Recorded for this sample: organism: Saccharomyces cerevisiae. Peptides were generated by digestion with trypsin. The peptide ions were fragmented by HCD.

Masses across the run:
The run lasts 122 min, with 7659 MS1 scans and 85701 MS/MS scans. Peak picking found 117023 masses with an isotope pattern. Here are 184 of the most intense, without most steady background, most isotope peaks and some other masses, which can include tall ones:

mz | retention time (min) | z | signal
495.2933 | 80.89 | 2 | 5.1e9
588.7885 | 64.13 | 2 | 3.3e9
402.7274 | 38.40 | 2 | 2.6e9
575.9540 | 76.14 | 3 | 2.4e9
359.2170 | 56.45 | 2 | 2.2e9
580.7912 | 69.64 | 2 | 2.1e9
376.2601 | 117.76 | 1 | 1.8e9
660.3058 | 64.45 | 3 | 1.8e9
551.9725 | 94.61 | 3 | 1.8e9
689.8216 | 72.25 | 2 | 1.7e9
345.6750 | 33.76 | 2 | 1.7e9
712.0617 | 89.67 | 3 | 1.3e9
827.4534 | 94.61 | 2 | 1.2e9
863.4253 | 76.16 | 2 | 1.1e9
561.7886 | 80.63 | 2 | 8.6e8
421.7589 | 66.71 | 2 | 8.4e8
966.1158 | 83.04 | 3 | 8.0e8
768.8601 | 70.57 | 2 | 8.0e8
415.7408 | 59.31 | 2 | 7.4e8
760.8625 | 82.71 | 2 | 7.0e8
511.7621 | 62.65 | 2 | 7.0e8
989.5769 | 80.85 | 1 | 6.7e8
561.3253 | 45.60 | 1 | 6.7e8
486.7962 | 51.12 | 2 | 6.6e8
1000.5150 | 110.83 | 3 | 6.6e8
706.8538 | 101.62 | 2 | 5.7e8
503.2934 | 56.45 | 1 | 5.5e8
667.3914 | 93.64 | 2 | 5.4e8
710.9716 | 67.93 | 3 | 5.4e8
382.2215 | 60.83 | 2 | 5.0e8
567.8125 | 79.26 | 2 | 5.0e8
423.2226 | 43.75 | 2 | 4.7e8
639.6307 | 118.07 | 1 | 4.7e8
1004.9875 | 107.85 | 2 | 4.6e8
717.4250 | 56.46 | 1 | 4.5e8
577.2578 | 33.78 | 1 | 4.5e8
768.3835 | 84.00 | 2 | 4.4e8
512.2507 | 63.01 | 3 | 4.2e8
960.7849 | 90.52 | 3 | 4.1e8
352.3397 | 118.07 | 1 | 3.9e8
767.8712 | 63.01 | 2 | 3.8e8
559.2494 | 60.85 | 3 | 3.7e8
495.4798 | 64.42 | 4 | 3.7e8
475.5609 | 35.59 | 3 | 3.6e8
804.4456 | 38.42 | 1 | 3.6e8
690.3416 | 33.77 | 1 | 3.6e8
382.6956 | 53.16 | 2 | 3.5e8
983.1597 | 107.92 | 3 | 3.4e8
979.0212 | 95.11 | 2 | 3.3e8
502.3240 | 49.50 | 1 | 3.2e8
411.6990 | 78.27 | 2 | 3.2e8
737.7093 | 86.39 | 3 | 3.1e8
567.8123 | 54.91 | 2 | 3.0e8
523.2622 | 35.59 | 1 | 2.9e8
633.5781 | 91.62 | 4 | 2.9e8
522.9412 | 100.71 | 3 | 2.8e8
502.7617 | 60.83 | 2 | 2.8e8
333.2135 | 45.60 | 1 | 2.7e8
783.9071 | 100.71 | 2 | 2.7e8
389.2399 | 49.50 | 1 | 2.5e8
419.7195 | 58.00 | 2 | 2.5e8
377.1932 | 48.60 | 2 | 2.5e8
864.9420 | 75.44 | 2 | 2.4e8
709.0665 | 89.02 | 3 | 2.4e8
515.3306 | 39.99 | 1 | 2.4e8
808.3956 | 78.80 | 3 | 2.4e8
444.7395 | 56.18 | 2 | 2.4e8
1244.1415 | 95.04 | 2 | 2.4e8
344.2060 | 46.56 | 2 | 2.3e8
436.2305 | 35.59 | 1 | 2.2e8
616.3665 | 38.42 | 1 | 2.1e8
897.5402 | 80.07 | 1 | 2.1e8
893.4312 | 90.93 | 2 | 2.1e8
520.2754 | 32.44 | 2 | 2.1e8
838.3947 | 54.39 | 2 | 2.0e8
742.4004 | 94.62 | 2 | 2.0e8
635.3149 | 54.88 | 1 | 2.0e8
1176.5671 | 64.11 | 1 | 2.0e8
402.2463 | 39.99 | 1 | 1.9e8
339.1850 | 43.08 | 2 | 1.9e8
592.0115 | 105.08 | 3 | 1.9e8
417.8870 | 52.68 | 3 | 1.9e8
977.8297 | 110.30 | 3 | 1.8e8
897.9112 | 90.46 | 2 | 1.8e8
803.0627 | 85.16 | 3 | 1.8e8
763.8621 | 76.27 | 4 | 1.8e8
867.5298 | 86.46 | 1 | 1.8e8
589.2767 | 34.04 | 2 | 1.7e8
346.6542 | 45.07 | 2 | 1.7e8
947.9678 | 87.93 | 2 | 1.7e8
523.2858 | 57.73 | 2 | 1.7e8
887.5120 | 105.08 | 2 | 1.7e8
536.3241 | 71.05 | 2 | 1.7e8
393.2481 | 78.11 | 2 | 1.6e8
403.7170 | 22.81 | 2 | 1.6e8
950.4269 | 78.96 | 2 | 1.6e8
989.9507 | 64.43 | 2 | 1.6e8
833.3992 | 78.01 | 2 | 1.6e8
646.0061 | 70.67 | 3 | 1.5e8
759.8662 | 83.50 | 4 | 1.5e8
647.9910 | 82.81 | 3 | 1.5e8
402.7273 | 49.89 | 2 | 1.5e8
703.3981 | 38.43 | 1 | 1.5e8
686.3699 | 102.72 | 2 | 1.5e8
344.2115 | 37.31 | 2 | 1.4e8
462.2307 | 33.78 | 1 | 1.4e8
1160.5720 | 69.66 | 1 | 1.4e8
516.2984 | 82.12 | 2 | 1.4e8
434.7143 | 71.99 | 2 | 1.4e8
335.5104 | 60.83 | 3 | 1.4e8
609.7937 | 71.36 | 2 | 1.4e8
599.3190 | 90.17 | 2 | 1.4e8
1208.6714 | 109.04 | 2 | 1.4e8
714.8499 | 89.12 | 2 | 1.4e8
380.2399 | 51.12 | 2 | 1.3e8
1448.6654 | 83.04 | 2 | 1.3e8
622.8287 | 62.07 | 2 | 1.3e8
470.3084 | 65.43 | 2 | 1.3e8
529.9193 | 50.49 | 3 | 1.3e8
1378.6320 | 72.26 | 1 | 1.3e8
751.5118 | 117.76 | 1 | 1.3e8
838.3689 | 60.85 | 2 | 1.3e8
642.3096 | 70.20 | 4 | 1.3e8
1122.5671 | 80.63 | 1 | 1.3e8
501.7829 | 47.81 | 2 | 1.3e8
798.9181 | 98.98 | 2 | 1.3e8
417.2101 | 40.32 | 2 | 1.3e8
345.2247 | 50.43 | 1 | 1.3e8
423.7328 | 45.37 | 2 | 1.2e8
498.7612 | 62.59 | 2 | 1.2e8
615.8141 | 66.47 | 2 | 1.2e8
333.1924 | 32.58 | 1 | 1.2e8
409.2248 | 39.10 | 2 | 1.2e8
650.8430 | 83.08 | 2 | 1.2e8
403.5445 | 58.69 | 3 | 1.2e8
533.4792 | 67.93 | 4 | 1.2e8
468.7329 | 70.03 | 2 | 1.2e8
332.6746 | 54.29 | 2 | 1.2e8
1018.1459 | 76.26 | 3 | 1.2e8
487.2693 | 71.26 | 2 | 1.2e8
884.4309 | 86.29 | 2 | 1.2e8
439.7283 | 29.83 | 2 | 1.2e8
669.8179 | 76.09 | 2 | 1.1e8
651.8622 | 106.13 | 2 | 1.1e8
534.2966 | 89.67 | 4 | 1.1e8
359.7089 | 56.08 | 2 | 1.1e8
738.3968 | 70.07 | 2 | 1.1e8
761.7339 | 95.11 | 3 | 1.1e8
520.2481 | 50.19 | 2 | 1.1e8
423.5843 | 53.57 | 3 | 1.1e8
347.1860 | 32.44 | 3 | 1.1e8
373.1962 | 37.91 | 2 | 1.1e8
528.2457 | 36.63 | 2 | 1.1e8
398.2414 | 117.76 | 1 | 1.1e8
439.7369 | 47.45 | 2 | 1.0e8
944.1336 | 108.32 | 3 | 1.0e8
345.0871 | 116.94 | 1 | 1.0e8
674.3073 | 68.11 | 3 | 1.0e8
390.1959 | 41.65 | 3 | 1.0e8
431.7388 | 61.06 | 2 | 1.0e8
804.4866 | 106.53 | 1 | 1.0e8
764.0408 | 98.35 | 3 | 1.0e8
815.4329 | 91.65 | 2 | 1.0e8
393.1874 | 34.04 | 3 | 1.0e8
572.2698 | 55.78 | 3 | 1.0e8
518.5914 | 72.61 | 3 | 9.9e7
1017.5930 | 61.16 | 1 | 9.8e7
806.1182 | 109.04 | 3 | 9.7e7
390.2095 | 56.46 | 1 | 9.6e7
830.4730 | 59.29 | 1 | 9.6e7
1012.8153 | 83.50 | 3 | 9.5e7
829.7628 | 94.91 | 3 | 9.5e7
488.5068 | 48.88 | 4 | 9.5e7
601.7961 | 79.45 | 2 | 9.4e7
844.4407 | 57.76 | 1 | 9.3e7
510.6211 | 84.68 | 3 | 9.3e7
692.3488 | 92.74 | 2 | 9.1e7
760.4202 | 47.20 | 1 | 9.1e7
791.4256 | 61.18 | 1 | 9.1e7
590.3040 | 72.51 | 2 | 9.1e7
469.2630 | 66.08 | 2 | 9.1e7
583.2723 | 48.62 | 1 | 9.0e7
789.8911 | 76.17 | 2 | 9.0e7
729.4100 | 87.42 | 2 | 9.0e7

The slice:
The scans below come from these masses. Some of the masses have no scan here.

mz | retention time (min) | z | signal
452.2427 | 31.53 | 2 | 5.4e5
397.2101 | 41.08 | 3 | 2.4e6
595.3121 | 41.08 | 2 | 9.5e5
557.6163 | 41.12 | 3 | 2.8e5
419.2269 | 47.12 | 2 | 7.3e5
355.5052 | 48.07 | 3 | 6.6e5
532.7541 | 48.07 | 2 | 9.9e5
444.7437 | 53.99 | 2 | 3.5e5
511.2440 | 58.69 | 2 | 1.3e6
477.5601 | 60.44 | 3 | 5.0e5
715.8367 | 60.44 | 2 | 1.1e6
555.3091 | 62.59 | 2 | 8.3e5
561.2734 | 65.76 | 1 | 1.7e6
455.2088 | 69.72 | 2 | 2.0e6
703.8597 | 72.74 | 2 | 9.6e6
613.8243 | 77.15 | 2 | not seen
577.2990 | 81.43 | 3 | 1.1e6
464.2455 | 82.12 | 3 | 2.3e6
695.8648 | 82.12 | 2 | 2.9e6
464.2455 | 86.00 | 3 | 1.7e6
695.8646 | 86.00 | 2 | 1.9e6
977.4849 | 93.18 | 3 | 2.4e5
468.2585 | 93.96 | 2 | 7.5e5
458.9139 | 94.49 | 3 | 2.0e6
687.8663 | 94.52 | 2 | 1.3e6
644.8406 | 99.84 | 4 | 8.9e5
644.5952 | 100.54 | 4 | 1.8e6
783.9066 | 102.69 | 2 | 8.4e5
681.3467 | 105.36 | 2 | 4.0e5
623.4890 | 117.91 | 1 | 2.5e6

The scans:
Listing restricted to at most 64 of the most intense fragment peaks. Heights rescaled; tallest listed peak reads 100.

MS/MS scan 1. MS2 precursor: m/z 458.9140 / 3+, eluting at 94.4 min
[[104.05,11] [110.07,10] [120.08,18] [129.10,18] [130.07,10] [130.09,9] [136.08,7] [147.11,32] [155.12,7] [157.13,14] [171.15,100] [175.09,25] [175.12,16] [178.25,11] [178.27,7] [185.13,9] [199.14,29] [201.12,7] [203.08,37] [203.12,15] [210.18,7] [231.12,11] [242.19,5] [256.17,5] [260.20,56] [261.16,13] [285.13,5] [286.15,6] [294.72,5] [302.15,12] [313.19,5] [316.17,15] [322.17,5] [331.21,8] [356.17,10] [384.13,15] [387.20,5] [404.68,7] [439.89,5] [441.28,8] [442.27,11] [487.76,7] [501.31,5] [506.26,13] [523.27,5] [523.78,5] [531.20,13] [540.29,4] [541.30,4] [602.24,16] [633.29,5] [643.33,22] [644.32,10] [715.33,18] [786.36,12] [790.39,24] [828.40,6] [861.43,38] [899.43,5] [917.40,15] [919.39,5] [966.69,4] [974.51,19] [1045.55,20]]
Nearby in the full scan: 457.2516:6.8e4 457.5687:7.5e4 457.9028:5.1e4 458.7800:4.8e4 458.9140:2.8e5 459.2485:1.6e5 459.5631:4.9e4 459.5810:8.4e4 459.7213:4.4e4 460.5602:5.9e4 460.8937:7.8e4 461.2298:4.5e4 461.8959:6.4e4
Identified fragments: 147.11 is y1, 260.20 is y2, 506.26 is y4, 643.33 is y5, 322.17 is y5 2+, 790.39 is y6, 861.43 is y7, 974.51 is y8, 487.76 is y8 2+, 1045.55 is y9, 523.27 is y9 2+, 199.14 is b2, 129.10 is y1-H2O, 130.09 is y1-NH3, 242.19 is y2-H2O, 171.15 is a2, 157.13 is internal-AL-CO, 175.09 is internal-MA-CO, 185.13 is internal-AL, 203.08 is internal-MA, 203.12 is internal-VM-CO, 231.12 is internal-VM, 256.17 is internal-ALA, 285.13 is internal-FH, 302.15 is internal-VMA, 316.17 is internal-MAL, 356.17 is internal-AFH, 384.13 is internal-HMD, 387.20 is internal-MALA, 531.20 is internal-FHMD, 104.05 is immonium M, 110.07 is immonium H, 120.08 is immonium F
Top candidate: VVMALAFHMDIK - 0.99

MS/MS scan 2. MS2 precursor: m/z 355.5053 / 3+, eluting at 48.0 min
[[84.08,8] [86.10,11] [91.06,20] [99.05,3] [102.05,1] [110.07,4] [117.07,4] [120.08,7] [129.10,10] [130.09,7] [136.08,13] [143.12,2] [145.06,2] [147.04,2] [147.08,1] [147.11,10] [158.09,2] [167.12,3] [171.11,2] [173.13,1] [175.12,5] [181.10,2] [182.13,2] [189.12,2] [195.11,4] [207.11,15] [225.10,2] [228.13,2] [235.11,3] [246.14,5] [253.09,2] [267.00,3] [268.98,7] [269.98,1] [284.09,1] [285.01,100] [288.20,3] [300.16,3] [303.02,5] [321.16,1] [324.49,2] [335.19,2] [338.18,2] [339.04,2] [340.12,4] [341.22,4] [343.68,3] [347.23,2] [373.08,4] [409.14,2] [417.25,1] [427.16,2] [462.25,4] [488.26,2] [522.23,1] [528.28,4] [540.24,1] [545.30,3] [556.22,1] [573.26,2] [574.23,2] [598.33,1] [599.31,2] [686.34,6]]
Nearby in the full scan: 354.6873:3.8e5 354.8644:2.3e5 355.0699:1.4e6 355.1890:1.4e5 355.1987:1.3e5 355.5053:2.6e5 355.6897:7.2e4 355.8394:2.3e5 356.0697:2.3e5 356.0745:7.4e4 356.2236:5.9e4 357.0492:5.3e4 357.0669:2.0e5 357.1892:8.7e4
Identified fragments: 147.11 is y1, 347.23 is y3, 462.25 is y4, 599.31 is y5, 300.16 is y5 2+, 686.34 is y6, 343.68 is y6 2+, 145.06 is b2, 129.10 is y1-H2O, 130.09 is y1-NH3, 117.07 is a2, 84.08 is immonium K-NH3, 86.10 is immonium L/I, 110.07 is immonium H, 120.08 is immonium F
Top candidate: GSSFSHDSIK - 0.99

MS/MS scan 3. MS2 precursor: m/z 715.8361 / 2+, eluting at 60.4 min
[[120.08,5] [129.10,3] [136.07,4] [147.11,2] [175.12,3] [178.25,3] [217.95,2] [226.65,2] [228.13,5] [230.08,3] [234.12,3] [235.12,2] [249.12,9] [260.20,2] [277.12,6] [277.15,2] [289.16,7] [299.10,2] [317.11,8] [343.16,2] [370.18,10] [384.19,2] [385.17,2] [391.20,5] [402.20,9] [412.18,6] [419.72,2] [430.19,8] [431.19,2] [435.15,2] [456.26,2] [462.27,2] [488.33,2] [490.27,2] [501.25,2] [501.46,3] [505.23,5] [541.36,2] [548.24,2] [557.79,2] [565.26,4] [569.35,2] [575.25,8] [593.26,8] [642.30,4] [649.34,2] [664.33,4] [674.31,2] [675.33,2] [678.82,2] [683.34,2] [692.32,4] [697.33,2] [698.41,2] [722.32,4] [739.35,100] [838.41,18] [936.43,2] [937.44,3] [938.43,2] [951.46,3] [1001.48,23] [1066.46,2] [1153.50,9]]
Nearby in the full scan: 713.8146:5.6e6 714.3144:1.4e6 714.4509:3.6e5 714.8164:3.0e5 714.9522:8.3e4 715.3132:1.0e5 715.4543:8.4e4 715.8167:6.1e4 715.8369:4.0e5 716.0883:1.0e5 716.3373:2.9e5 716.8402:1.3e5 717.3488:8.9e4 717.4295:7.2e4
Identified fragments: 175.12 is y1, 289.16 is y2, 505.23 is y4, 642.30 is y5, 739.35 is y6, 370.18 is y6 2+, 838.41 is y7, 419.72 is y7 2+, 1001.48 is y8, 501.25 is y8 2+, 557.79 is y9 2+, 317.11 is b4, 430.19 is b5, 593.26 is b6, 692.32 is b7, 722.32 is y6-NH3, 299.10 is b4-H2O, 412.18 is b5-H2O, 575.25 is b6-H2O, 674.31 is b7-H2O, 402.20 is a5, 565.26 is a6, 664.33 is a7, 228.13 is internal-GGL, 230.08 is internal-DGG, 235.12 is internal-PH, 277.15 is internal-LY, 343.16 is internal-DGGL, 391.20 is internal-GGLY, 136.07 is immonium Y
Top candidate: SDGGLYVPHSENR - 0.99

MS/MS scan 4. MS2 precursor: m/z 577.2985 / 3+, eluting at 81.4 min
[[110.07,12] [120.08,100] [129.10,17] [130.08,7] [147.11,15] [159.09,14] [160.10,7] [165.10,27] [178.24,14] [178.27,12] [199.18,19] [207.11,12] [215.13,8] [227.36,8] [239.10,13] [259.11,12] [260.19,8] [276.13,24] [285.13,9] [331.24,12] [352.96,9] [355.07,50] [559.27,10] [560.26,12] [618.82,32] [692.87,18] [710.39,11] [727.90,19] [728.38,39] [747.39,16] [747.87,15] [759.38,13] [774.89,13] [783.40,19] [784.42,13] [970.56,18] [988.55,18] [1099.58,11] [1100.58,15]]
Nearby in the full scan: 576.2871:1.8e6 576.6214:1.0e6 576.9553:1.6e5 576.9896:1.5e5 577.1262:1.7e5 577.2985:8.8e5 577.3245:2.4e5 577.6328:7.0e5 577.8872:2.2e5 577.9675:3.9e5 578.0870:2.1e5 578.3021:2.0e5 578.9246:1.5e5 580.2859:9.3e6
Identified fragments: 147.11 is y1, 260.19 is y2, 331.24 is y3, 970.56 is y8, 1099.58 is y9, 618.82 is y10 2+, 276.13 is b2, 129.10 is y1-H2O, 130.08 is y1-NH3, 259.11 is b2-NH3, 783.40 is b13-H2O 2+, 110.07 is immonium H, 120.08 is immonium F, 1100.58 is y9 13C
Top candidate: FQAFHEFQNLHALK - 0.99

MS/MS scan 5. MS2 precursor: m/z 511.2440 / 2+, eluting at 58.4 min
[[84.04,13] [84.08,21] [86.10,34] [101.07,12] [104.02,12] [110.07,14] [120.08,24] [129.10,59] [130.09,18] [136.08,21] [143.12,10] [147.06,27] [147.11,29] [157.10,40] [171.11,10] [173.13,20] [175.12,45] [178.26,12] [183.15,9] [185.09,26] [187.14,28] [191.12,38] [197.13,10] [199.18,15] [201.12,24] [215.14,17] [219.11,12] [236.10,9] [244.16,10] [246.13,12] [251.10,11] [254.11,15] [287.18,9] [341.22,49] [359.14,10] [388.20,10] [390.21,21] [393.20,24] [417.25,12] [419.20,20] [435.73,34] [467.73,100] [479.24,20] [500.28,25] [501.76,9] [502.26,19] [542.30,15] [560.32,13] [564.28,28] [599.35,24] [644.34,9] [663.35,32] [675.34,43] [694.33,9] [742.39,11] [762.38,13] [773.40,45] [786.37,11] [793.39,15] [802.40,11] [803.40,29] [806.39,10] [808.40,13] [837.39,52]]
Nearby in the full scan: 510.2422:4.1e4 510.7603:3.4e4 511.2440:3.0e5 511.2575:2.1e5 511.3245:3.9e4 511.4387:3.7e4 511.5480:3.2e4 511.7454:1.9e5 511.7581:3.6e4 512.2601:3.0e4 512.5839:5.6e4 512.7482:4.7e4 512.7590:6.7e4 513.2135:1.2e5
Identified fragments: 175.12 is y1, 417.25 is y3, 564.28 is y4, 663.35 is y5, 837.39 is y6, 419.20 is y6 2+, 467.73 is y7 2+, 185.09 is b2, 359.14 is b3, 500.28 is y4-CH4SO, 599.35 is y5-CH4SO, 773.40 is y6-CH4SO, 435.73 is y7-CH4SO 2+, 157.10 is a2, 479.24 is p-CH4SO 2+, 84.04 is immonium E-H2O, 86.10 is immonium L/I
Top candidate: SPC[+71.0371]VM[+15.9949]IER - 0.90

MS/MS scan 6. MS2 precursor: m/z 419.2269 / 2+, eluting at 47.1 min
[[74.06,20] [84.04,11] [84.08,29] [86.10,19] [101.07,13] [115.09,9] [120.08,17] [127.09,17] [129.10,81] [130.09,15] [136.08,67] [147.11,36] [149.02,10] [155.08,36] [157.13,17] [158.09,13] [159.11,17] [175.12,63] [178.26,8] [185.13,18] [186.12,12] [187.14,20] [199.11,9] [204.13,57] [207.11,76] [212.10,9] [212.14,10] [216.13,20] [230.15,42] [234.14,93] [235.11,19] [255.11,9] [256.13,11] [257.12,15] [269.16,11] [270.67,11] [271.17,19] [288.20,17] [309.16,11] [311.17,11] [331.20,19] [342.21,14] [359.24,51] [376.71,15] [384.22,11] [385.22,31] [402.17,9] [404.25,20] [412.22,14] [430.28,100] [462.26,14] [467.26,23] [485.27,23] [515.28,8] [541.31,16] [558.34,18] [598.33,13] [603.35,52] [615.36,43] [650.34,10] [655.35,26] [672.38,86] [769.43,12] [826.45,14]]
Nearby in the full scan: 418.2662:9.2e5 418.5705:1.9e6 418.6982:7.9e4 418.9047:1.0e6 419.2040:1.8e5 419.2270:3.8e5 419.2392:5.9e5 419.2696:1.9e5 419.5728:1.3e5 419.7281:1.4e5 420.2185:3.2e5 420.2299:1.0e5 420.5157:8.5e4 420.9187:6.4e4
Identified fragments: 147.11 is y1, 234.14 is y2, 404.25 is y4, 603.35 is y6, 235.11 is b2, 129.10 is y1-H2O, 130.09 is y1-NH3, 216.13 is y2-H2O, 515.28 is y5-NH3, 207.11 is a2, 257.12 is internal-AQG, 84.04 is immonium Q-NH3, 84.08 is immonium K-NH3, 86.10 is immonium L/I, 101.07 is immonium Q, 136.08 is immonium Y
Top candidate: AYAQGISK - 0.95

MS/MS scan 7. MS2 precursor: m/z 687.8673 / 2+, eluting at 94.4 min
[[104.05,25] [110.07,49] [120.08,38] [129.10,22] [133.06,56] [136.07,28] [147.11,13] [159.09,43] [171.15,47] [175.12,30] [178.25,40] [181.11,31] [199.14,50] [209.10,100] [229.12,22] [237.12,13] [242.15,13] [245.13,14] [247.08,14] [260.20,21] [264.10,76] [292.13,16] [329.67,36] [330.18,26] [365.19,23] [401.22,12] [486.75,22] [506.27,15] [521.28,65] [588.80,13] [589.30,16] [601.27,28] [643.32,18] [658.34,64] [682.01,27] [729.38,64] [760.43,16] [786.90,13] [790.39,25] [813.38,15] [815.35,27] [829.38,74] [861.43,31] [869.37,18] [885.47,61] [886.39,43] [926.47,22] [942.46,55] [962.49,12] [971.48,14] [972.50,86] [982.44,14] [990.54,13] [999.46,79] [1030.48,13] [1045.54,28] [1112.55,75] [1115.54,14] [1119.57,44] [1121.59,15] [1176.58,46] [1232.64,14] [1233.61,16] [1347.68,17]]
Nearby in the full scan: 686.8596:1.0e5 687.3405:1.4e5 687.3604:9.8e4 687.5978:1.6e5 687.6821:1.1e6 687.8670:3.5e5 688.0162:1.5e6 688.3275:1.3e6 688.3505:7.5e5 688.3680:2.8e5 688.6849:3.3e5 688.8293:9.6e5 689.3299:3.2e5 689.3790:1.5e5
Same neutral mass as scan 1, at another charge and at about the same time. Shared peaks include scan 1's b2, y1, y2, y4, y5, y6, y7 and y9.
Identified fragments: 147.11 is y1, 260.20 is y2, 506.27 is y4, 643.32 is y5, 790.39 is y6, 861.43 is y7, 1045.54 is y9, 1176.58 is y10, 588.80 is y10 2+, 199.14 is b2, 330.18 is b3, 401.22 is b4, 1115.54 is b10, 129.10 is y1-H2O, 171.15 is a2, 104.05 is immonium M, 110.07 is immonium H, 120.08 is immonium F, 589.30 is y10 2+ 13C
Top candidate: VVMALAFHMDIK - 0.99

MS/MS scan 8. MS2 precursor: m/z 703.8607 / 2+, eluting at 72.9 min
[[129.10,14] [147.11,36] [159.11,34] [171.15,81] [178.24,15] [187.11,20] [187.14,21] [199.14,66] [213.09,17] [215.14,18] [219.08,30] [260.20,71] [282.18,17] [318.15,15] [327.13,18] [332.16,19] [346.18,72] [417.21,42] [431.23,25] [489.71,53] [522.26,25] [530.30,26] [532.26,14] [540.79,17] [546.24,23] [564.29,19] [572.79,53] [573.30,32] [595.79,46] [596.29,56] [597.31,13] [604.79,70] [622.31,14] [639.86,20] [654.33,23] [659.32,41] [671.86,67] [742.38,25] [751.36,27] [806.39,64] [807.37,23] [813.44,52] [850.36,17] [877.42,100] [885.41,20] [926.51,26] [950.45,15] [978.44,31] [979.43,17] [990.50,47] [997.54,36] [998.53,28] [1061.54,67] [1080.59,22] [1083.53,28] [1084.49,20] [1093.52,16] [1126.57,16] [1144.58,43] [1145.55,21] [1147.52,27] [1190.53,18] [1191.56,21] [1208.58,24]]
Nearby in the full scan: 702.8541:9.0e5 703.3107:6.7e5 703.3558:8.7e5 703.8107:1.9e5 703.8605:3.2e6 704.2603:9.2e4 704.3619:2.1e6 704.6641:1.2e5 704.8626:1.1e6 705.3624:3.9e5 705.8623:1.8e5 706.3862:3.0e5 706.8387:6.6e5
Relative to scan 1, this peptide measures about 31.99 Da heavier. Recurring here: scan 1's b2, y1 and y2.
Identified fragments: 147.11 is y1, 260.20 is y2, 522.26 is y4, 659.32 is y5, 806.39 is y6, 877.42 is y7, 990.50 is y8, 1061.54 is y9, 1208.58 is y10, 604.79 is y10 2+, 654.33 is y11 2+, 199.14 is b2, 346.18 is b3, 417.21 is b4, 530.30 is b5, 1147.52 is b10, 129.10 is y1-H2O, 742.38 is y6-CH4SO, 926.51 is y8-CH4SO, 997.54 is y9-CH4SO, 1144.58 is y10-CH4SO, 1191.56 is y10-NH3, 572.79 is y10-CH4SO 2+, 595.79 is y10-H2O 2+, 1083.53 is b10-CH4SO, 171.15 is a2, 671.86 is p-CH4SO 2+, 219.08 is internal-M[+15.9949]A, 318.15 is internal-VM[+15.9949]A, 332.16 is internal-M[+15.9949]AL, 431.23 is internal-VM[+15.9949]AL, 596.29 is y10-H2O 2+ 13C
Top candidate: VVM[+15.9949]ALAFHM[+15.9949]DIK - 0.99

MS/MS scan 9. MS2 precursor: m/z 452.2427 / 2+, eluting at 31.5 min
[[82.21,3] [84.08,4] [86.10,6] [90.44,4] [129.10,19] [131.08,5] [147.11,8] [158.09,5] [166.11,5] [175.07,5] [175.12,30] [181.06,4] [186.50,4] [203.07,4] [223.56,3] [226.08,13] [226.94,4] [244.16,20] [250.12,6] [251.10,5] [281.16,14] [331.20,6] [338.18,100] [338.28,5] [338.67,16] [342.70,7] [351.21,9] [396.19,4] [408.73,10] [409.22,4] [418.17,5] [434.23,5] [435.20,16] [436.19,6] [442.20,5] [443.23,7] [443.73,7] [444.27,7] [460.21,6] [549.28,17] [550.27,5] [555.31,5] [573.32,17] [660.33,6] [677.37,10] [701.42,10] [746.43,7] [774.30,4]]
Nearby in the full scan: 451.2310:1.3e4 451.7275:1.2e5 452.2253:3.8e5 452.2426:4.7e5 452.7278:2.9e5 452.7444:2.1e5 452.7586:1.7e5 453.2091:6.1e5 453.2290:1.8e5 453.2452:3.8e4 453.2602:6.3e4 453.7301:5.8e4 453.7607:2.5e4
Identified fragments: 147.11 is y1, 244.16 is y2, 331.20 is y3, 573.32 is y5, 701.42 is y6, 351.21 is y6 2+, 408.73 is y7 2+, 203.07 is b2, 460.21 is b4, 660.33 is b6, 129.10 is y1-H2O, 555.31 is y5-H2O, 342.70 is y6-NH3 2+, 442.20 is b4-H2O, 175.07 is a2, 443.23 is p-H2O 2+, 443.73 is p-NH3 2+, 84.08 is immonium K-NH3, 86.10 is immonium L/I
Top candidate: SDKEISPK - 0.99

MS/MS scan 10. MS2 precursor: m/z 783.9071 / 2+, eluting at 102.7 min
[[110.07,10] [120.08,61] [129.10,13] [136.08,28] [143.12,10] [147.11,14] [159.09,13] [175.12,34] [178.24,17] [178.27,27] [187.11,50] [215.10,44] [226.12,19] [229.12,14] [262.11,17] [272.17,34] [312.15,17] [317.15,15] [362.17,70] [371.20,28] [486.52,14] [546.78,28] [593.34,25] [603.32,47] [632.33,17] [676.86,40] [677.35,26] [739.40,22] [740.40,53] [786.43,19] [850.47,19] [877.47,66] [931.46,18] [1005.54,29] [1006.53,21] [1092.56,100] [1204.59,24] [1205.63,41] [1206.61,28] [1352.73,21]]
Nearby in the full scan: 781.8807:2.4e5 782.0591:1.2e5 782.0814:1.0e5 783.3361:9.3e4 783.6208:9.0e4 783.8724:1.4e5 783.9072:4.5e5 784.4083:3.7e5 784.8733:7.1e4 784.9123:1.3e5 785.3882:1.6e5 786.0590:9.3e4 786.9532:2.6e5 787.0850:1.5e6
Identified fragments: 175.12 is y1, 593.34 is y5, 740.40 is y6, 877.47 is y7, 1005.54 is y8, 1092.56 is y9, 546.78 is y9 2+, 1205.63 is y10, 603.32 is y10 2+, 1352.73 is y11, 676.86 is y11 2+, 215.10 is b2, 362.17 is b3, 1204.59 is b10-H2O, 187.11 is a2, 110.07 is immonium H, 120.08 is immonium F
Top candidate: DVFLSQHFFTGLR - 0.75; alternatively none of these - 0.25

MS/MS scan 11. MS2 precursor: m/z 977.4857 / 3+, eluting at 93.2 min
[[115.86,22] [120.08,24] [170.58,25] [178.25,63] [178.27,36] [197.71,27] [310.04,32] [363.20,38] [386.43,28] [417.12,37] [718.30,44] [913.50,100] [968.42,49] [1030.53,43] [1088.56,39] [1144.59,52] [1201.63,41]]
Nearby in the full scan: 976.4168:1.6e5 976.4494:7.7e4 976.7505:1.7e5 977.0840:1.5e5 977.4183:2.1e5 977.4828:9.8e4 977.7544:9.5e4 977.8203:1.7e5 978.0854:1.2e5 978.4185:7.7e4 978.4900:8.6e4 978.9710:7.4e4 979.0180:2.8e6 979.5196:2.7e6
Identified fragments: 1030.53 is y18 2+, 1144.59 is y20 2+, 417.12 is b4
Top candidate: DGDEIIIDADNNKIDLLVSDKEMAQR - 0.60; alternatively none of these - 0.40

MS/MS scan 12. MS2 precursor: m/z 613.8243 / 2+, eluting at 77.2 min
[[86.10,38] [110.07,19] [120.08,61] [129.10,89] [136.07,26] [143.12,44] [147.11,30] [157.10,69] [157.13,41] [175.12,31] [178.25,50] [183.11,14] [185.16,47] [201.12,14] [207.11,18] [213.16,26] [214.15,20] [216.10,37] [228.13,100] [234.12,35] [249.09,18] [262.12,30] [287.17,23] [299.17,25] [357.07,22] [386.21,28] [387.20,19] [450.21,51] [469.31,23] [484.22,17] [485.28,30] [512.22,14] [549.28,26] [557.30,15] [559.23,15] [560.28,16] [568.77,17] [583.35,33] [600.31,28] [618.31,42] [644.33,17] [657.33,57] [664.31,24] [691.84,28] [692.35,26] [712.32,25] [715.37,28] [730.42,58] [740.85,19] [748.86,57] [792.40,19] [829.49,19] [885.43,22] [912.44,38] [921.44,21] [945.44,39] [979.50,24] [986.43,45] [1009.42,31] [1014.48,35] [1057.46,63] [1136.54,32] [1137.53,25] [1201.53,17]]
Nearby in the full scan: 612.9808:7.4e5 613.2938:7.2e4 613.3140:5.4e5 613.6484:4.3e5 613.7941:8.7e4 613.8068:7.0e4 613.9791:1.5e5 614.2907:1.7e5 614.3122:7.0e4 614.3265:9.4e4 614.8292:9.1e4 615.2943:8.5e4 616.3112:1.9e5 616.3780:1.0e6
Identified fragments: 147.11 is y1, 560.28 is y4, 657.33 is y5, 885.43 is y7, 1014.48 is y8, 213.16 is b2, 129.10 is y1-H2O, 185.16 is a2, 86.10 is immonium L/I, 110.07 is immonium H, 120.08 is immonium F
Top candidate: VLELDPHFEK - 0.98

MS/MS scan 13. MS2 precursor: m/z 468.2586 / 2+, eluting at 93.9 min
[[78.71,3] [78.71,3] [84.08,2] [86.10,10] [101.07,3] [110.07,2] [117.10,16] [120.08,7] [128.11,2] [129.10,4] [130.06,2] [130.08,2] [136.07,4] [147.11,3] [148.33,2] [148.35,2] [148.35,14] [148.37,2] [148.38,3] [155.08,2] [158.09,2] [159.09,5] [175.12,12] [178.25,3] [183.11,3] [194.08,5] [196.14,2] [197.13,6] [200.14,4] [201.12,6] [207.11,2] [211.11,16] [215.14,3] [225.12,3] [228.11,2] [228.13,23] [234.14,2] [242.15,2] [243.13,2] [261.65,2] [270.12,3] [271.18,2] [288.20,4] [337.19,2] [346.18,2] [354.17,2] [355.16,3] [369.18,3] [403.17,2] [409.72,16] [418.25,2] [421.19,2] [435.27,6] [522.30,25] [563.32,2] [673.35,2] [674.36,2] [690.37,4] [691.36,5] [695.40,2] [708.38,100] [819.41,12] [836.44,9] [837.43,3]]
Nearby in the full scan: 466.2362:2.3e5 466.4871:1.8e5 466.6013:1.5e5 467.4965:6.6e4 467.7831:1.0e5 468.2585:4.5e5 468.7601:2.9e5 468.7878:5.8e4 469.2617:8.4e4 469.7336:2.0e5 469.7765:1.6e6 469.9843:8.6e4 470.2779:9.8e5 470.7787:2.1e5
Identified fragments: 175.12 is y1, 288.20 is y2, 435.27 is y3, 522.30 is y4, 261.65 is y4 2+, 708.38 is y5, 836.44 is y6, 228.13 is b2, 158.09 is y1-NH3, 271.18 is y2-NH3, 418.25 is y3-NH3, 690.37 is y5-H2O, 346.18 is y5-NH3 2+, 819.41 is y6-NH3, 409.72 is y6-H2O 2+, 211.11 is b2-NH3, 200.14 is a2, 403.17 is internal-WSF-H2O, 421.19 is internal-WSF, 86.10 is immonium L/I, 101.07 is immonium Q, 120.08 is immonium F, 159.09 is immonium W
Top candidate: VQWSFLR - 0.99

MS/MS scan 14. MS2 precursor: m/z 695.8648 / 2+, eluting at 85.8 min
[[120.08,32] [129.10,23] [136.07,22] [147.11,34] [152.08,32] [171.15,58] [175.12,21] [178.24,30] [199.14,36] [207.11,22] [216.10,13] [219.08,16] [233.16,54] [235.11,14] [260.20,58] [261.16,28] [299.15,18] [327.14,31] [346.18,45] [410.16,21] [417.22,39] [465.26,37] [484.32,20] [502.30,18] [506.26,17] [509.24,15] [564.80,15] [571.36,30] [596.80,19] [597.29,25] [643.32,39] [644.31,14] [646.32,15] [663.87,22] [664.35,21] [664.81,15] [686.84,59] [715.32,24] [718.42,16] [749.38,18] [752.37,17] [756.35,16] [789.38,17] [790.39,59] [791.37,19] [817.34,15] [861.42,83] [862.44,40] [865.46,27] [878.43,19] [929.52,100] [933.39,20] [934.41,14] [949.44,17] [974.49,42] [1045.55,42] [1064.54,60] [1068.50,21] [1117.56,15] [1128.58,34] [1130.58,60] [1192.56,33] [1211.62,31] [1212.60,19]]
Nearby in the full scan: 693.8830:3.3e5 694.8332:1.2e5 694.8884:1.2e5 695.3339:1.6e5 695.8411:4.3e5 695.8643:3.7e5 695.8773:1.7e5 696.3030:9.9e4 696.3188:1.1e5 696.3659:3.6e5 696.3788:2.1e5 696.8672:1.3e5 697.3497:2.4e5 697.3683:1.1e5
Relative to scan 8, the neutral mass is about 15.99 Da lighter. Shared peaks include that scan's b2, b3, b4, y1 and y2. Moved by the same mass: scan 8's y4 to 506.26, y5 to 643.32, y6 to 790.39, y7 to 861.42, y8 to 974.49.
Identified fragments: 147.11 is y1, 260.20 is y2, 506.26 is y4, 643.32 is y5, 790.39 is y6, 861.42 is y7, 974.49 is y8, 1045.55 is y9, 1192.56 is y10, 596.80 is y10 2+, 646.32 is y11 2+, 199.14 is b2, 346.18 is b3, 417.22 is b4, 129.10 is y1-H2O, 1128.58 is y10-CH4SO, 564.80 is y10-CH4SO 2+, 171.15 is a2, 120.08 is immonium F
Top candidate: VVM[+15.9949]ALAFHMDIK - 0.99

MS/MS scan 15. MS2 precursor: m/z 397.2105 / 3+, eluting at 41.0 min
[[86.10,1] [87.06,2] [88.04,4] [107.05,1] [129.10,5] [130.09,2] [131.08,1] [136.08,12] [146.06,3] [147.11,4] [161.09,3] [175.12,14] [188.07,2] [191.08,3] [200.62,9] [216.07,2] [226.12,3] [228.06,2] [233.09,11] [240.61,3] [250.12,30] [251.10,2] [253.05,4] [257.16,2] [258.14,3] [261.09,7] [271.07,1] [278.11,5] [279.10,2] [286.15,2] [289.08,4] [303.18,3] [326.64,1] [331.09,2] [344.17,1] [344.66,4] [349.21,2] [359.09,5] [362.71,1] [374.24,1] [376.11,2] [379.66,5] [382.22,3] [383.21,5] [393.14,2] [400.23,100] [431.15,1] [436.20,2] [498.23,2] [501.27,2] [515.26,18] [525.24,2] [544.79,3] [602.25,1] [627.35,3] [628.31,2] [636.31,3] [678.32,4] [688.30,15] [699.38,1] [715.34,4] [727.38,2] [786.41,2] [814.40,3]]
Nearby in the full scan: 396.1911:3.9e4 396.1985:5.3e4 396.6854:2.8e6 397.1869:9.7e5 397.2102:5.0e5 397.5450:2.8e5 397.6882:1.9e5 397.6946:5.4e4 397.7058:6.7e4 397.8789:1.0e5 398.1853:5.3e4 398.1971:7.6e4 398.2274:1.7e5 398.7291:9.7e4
Identified fragments: 147.11 is y1, 374.24 is y3, 501.27 is y9 2+, 544.79 is y10 2+, 129.10 is y1-H2O, 130.09 is y1-NH3, 257.16 is y2-H2O, 258.14 is y2-NH3, 250.12 is b5-H2O 2+, 161.09 is a2, 86.10 is immonium L/I, 88.04 is immonium D
Top candidate: TSGDRDAIVQK - 0.90

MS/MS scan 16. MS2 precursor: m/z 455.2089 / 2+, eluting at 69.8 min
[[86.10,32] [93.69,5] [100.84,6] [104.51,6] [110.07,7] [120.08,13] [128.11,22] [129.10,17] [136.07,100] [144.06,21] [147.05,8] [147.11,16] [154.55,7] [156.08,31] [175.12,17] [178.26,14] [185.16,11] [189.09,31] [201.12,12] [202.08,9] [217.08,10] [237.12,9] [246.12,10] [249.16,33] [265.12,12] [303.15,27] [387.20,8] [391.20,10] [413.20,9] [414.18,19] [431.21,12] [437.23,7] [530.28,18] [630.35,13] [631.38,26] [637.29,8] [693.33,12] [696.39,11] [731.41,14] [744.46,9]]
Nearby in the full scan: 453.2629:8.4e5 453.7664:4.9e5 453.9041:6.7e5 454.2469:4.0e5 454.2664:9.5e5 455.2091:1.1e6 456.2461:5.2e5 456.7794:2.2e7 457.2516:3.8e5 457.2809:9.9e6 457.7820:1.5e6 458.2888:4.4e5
Identified fragments: 156.08 is y1, 303.15 is y2, 431.21 is y3, 530.28 is y4, 693.33 is y5, 217.08 is b2, 414.18 is y3-NH3, 189.09 is a2, 391.20 is internal-YVQ, 110.07 is immonium H, 120.08 is immonium F, 136.07 is immonium Y
Top candidate: DTYVQFH - 0.98

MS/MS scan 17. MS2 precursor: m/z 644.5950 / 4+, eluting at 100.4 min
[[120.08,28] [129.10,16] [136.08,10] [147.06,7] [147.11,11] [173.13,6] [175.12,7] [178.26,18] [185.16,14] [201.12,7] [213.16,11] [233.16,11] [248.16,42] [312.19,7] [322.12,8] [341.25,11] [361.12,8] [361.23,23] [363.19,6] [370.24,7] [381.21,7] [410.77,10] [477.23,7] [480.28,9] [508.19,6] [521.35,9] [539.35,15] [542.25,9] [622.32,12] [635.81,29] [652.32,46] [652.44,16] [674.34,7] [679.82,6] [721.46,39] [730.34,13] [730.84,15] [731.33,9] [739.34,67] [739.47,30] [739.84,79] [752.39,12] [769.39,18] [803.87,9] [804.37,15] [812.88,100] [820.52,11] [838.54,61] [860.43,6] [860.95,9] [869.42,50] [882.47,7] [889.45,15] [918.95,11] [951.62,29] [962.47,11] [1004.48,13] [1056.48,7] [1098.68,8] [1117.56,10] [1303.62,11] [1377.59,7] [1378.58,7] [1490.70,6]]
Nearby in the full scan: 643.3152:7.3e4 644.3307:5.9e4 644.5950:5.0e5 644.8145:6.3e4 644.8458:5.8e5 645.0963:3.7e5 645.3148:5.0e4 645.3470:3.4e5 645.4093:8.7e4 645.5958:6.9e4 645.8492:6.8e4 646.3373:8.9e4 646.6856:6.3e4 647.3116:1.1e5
Identified fragments: 147.11 is y1, 248.16 is y2, 363.19 is y3, 477.23 is y4, 752.39 is y6, 889.45 is y7, 1004.48 is y8, 1117.56 is y9, 1303.62 is y11, 652.32 is y11 2+, 739.34 is y12 2+, 812.88 is y13 2+, 542.25 is y13 3+, 869.42 is y14 2+, 918.95 is y15 2+, 962.47 is y16 2+, 341.25 is b3, 539.35 is b5, 652.44 is b6, 739.47 is b7, 370.24 is b7 2+, 838.54 is b8, 951.62 is b9, 1098.68 is b10, 129.10 is y1-H2O, 730.34 is y12-H2O 2+, 803.87 is y13-H2O 2+, 804.37 is y13-NH3 2+, 521.35 is b5-H2O, 721.46 is b7-H2O, 361.23 is b7-H2O 2+, 820.52 is b8-H2O, 410.77 is b8-H2O 2+, 173.13 is internal-LS-CO, 185.16 is internal-VL-CO, 201.12 is internal-LS, 213.16 is internal-VL, 312.19 is internal-LPT, 322.12 is internal-FC[+71.0371], 361.12 is internal-C[+71.0371]GE, 120.08 is immonium F, 730.84 is y12-H2O 2+ 13C, 739.84 is y12 2+ 13C
Top candidate: KVLPTLSVLFC[+71.0371]GEIDHFKNDTK - 0.90

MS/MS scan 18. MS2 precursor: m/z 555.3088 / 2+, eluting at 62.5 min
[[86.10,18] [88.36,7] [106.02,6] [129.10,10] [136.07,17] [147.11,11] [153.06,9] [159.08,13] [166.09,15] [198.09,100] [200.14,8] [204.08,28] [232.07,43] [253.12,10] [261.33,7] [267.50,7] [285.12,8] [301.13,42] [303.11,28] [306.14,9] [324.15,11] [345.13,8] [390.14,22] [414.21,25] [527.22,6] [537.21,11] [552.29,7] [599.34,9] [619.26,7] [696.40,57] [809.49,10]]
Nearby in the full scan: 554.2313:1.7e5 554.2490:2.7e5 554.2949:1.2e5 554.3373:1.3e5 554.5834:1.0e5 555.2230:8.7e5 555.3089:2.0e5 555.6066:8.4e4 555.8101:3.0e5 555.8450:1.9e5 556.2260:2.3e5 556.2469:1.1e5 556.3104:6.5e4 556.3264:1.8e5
Identified fragments: 147.11 is y1, 599.34 is y5, 696.40 is y6, 809.49 is y7, 301.13 is b2, 414.21 is b3, 129.10 is y1-H2O, 86.10 is immonium L/I, 136.07 is immonium Y
Top candidate: YHIPPNLQK - 0.98

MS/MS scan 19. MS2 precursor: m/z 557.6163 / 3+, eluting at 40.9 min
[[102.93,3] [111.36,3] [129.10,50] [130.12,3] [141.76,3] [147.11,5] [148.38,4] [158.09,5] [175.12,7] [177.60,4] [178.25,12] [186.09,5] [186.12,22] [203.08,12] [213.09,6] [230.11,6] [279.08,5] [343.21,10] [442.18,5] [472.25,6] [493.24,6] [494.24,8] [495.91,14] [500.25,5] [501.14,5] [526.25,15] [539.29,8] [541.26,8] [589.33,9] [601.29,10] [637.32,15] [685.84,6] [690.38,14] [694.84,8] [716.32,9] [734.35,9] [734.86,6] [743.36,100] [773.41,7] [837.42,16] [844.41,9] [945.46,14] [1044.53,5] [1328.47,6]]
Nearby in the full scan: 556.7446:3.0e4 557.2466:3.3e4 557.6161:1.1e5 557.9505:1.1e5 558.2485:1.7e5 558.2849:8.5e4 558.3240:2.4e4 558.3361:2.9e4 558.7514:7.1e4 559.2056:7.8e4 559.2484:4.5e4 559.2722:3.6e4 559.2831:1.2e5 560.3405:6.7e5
Identified fragments: 175.12 is y1, 343.21 is y3, 472.25 is y4, 601.29 is y5, 716.32 is y6, 844.41 is y7, 945.46 is y8, 1044.53 is y9, 637.32 is y11 2+, 694.84 is y12 2+, 743.36 is y13 2+, 495.91 is y13 3+, 186.12 is b2, 158.09 is y1-NH3, 685.84 is y12-H2O 2+, 734.35 is y13-H2O 2+, 213.09 is internal-PD, 230.11 is internal-TQ, 541.26 is internal-PDTQV
Top candidate: GKPDTQVTKDEEPAR - 0.99

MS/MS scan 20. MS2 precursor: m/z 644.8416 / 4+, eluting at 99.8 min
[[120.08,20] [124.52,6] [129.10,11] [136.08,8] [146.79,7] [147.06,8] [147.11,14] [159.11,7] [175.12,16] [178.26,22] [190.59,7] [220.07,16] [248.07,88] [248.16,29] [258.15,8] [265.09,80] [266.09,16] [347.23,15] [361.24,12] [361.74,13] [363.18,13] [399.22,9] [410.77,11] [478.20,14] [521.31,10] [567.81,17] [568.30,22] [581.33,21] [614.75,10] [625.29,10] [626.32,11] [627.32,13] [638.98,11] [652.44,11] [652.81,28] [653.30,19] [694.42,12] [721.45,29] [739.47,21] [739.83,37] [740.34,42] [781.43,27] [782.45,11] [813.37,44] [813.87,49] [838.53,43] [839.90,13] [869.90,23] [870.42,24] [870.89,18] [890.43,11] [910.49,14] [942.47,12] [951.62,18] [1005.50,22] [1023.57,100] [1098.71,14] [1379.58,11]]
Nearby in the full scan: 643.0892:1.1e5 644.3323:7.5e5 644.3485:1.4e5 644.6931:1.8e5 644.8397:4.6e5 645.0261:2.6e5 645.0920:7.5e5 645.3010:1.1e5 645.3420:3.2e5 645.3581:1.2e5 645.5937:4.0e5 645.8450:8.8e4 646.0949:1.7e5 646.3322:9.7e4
Compared with scan 17, this peptide measures about 0.99 Da heavier. The peaks in common include that scan's b6, b7, b8, b9, y1, y2 and y3. Shifted by that mass, divided by the ion's charge: scan 17's y7 to 890.43, y11 2+ to 652.81, y12 2+ to 739.83, y13 2+ to 813.37, y14 2+ to 869.90.
Identified fragments: 147.11 is y1, 248.16 is y2, 363.18 is y3, 890.43 is y7, 652.81 is y11 2+, 739.83 is y12 2+, 813.37 is y13 2+, 869.90 is y14 2+, 652.44 is b6, 739.47 is b7, 838.53 is b8, 951.62 is b9, 129.10 is y1-H2O, 721.45 is b7-H2O, 410.77 is b8-H2O 2+, 399.22 is internal-PTLS, 120.08 is immonium F, 813.87 is y13 2+ 13C
Top candidate: KVLPTLSVLFC[+71.0371]GEIDHFKN[+0.9840]DTK - 0.90

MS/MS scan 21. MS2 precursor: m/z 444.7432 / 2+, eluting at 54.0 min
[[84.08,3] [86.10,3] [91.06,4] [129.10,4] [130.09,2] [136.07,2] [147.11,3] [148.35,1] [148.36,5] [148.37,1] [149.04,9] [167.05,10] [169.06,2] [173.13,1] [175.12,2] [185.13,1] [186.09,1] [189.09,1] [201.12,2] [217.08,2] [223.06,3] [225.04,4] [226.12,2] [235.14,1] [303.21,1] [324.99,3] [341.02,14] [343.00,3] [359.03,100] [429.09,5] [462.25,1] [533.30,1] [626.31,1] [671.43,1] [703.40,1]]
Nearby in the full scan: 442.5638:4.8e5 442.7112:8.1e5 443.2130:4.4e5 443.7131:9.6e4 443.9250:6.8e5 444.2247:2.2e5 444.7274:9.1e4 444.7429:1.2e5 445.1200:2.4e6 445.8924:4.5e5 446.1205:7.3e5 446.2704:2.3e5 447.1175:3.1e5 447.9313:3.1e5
Identified fragments: 147.11 is y1, 462.25 is y4, 703.40 is y6, 186.09 is b2, 129.10 is y1-H2O, 130.09 is y1-NH3, 169.06 is b2-NH3, 84.08 is immonium K-NH3, 86.10 is immonium L/I
Top candidate: GQQIDSLK - 0.90

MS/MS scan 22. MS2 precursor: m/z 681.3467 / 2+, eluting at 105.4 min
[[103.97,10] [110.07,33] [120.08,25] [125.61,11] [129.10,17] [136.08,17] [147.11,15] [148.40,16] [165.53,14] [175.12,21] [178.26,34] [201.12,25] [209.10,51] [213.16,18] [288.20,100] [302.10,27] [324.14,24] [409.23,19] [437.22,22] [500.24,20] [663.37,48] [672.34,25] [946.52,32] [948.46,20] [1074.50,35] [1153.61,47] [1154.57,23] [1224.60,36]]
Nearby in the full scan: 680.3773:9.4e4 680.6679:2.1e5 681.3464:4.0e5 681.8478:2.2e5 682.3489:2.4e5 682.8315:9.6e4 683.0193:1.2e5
Identified fragments: 175.12 is y1, 288.20 is y2, 663.37 is y5, 1153.61 is y9, 1224.60 is y10, 209.10 is b2, 437.22 is b4, 1074.50 is b9, 672.34 is p-H2O 2+, 110.07 is immonium H, 120.08 is immonium F
Top candidate: HADIFDFIDIR - 0.99

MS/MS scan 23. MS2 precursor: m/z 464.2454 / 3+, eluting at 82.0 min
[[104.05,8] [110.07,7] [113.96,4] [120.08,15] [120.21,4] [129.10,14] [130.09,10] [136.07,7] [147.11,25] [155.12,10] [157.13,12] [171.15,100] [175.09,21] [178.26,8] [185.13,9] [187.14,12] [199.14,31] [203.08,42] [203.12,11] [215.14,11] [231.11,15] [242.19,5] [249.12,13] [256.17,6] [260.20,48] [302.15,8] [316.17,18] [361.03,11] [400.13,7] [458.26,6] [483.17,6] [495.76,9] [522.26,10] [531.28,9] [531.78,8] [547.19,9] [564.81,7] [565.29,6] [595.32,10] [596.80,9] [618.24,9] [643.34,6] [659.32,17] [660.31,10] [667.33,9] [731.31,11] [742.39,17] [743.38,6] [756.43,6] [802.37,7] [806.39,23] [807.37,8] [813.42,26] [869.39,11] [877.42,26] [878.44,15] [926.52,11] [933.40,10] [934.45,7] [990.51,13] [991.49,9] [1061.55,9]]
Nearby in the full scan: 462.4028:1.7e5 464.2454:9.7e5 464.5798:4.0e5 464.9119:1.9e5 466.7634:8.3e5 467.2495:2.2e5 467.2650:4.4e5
Same neutral mass as scan 14, in a different charge state, but 4 min earlier. A modification may sit on another residue here, which would move the fragments between the two sites. The peaks in common include scan 14's b2, y1, y2 and y10 2+.
Identified fragments: 147.11 is y1, 260.20 is y2, 522.26 is y4, 659.32 is y5, 806.39 is y6, 877.42 is y7, 990.51 is y8, 495.76 is y8 2+, 1061.55 is y9, 531.28 is y9 2+, 596.80 is y10 2+, 199.14 is b2, 129.10 is y1-H2O, 130.09 is y1-NH3, 242.19 is y2-H2O, 458.26 is y4-CH4SO, 595.32 is y5-CH4SO, 742.39 is y6-CH4SO, 813.42 is y7-CH4SO, 171.15 is a2, 157.13 is internal-AL-CO, 175.09 is internal-MA-CO, 185.13 is internal-AL, 203.08 is internal-MA, 203.12 is internal-VM-CO, 231.11 is internal-VM, 302.15 is internal-VMA, 316.17 is internal-MAL, 400.13 is internal-HM[+15.9949]D, 547.19 is internal-FHM[+15.9949]D, 104.05 is immonium M, 110.07 is immonium H, 120.08 is immonium F
Top candidate: VVMALAFHM[+15.9949]DIK - 0.99

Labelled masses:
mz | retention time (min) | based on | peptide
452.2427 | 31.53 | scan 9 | SDKEISPK
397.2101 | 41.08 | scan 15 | TSGDRDAIVQK
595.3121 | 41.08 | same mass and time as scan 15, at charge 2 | TSGDRDAIVQK
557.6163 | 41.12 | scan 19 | GKPDTQVTKDEEPAR
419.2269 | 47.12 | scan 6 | AYAQGISK
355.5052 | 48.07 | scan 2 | GSSFSHDSIK
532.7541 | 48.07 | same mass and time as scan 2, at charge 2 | GSSFSHDSIK
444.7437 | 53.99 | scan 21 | GQQIDSLK
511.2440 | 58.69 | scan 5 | SPC[+71.0371]VM[+15.9949]IER
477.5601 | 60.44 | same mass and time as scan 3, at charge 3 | SDGGLYVPHSENR
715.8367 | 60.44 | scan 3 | SDGGLYVPHSENR
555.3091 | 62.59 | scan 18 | YHIPPNLQK
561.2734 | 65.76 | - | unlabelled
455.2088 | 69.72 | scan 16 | DTYVQFH
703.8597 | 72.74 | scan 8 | VVM[+15.9949]ALAFHM[+15.9949]DIK
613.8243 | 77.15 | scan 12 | VLELDPHFEK
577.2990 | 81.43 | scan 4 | FQAFHEFQNLHALK
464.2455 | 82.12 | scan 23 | VVMALAFHM[+15.9949]DIK
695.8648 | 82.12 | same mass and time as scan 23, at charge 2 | VVMALAFHM[+15.9949]DIK
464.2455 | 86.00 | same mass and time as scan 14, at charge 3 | VVM[+15.9949]ALAFHMDIK
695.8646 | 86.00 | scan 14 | VVM[+15.9949]ALAFHMDIK
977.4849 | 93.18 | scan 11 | DGDEIIIDADNNKIDLLVSDKEMAQR (uncertain)
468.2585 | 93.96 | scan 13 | VQWSFLR
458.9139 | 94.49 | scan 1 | VVMALAFHMDIK
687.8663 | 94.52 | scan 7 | VVMALAFHMDIK
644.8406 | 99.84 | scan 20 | KVLPTLSVLFC[+71.0371]GEIDHFKN[+0.9840]DTK
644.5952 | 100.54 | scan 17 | KVLPTLSVLFC[+71.0371]GEIDHFKNDTK
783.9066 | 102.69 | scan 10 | DVFLSQHFFTGLR (uncertain)
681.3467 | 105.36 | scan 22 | HADIFDFIDIR
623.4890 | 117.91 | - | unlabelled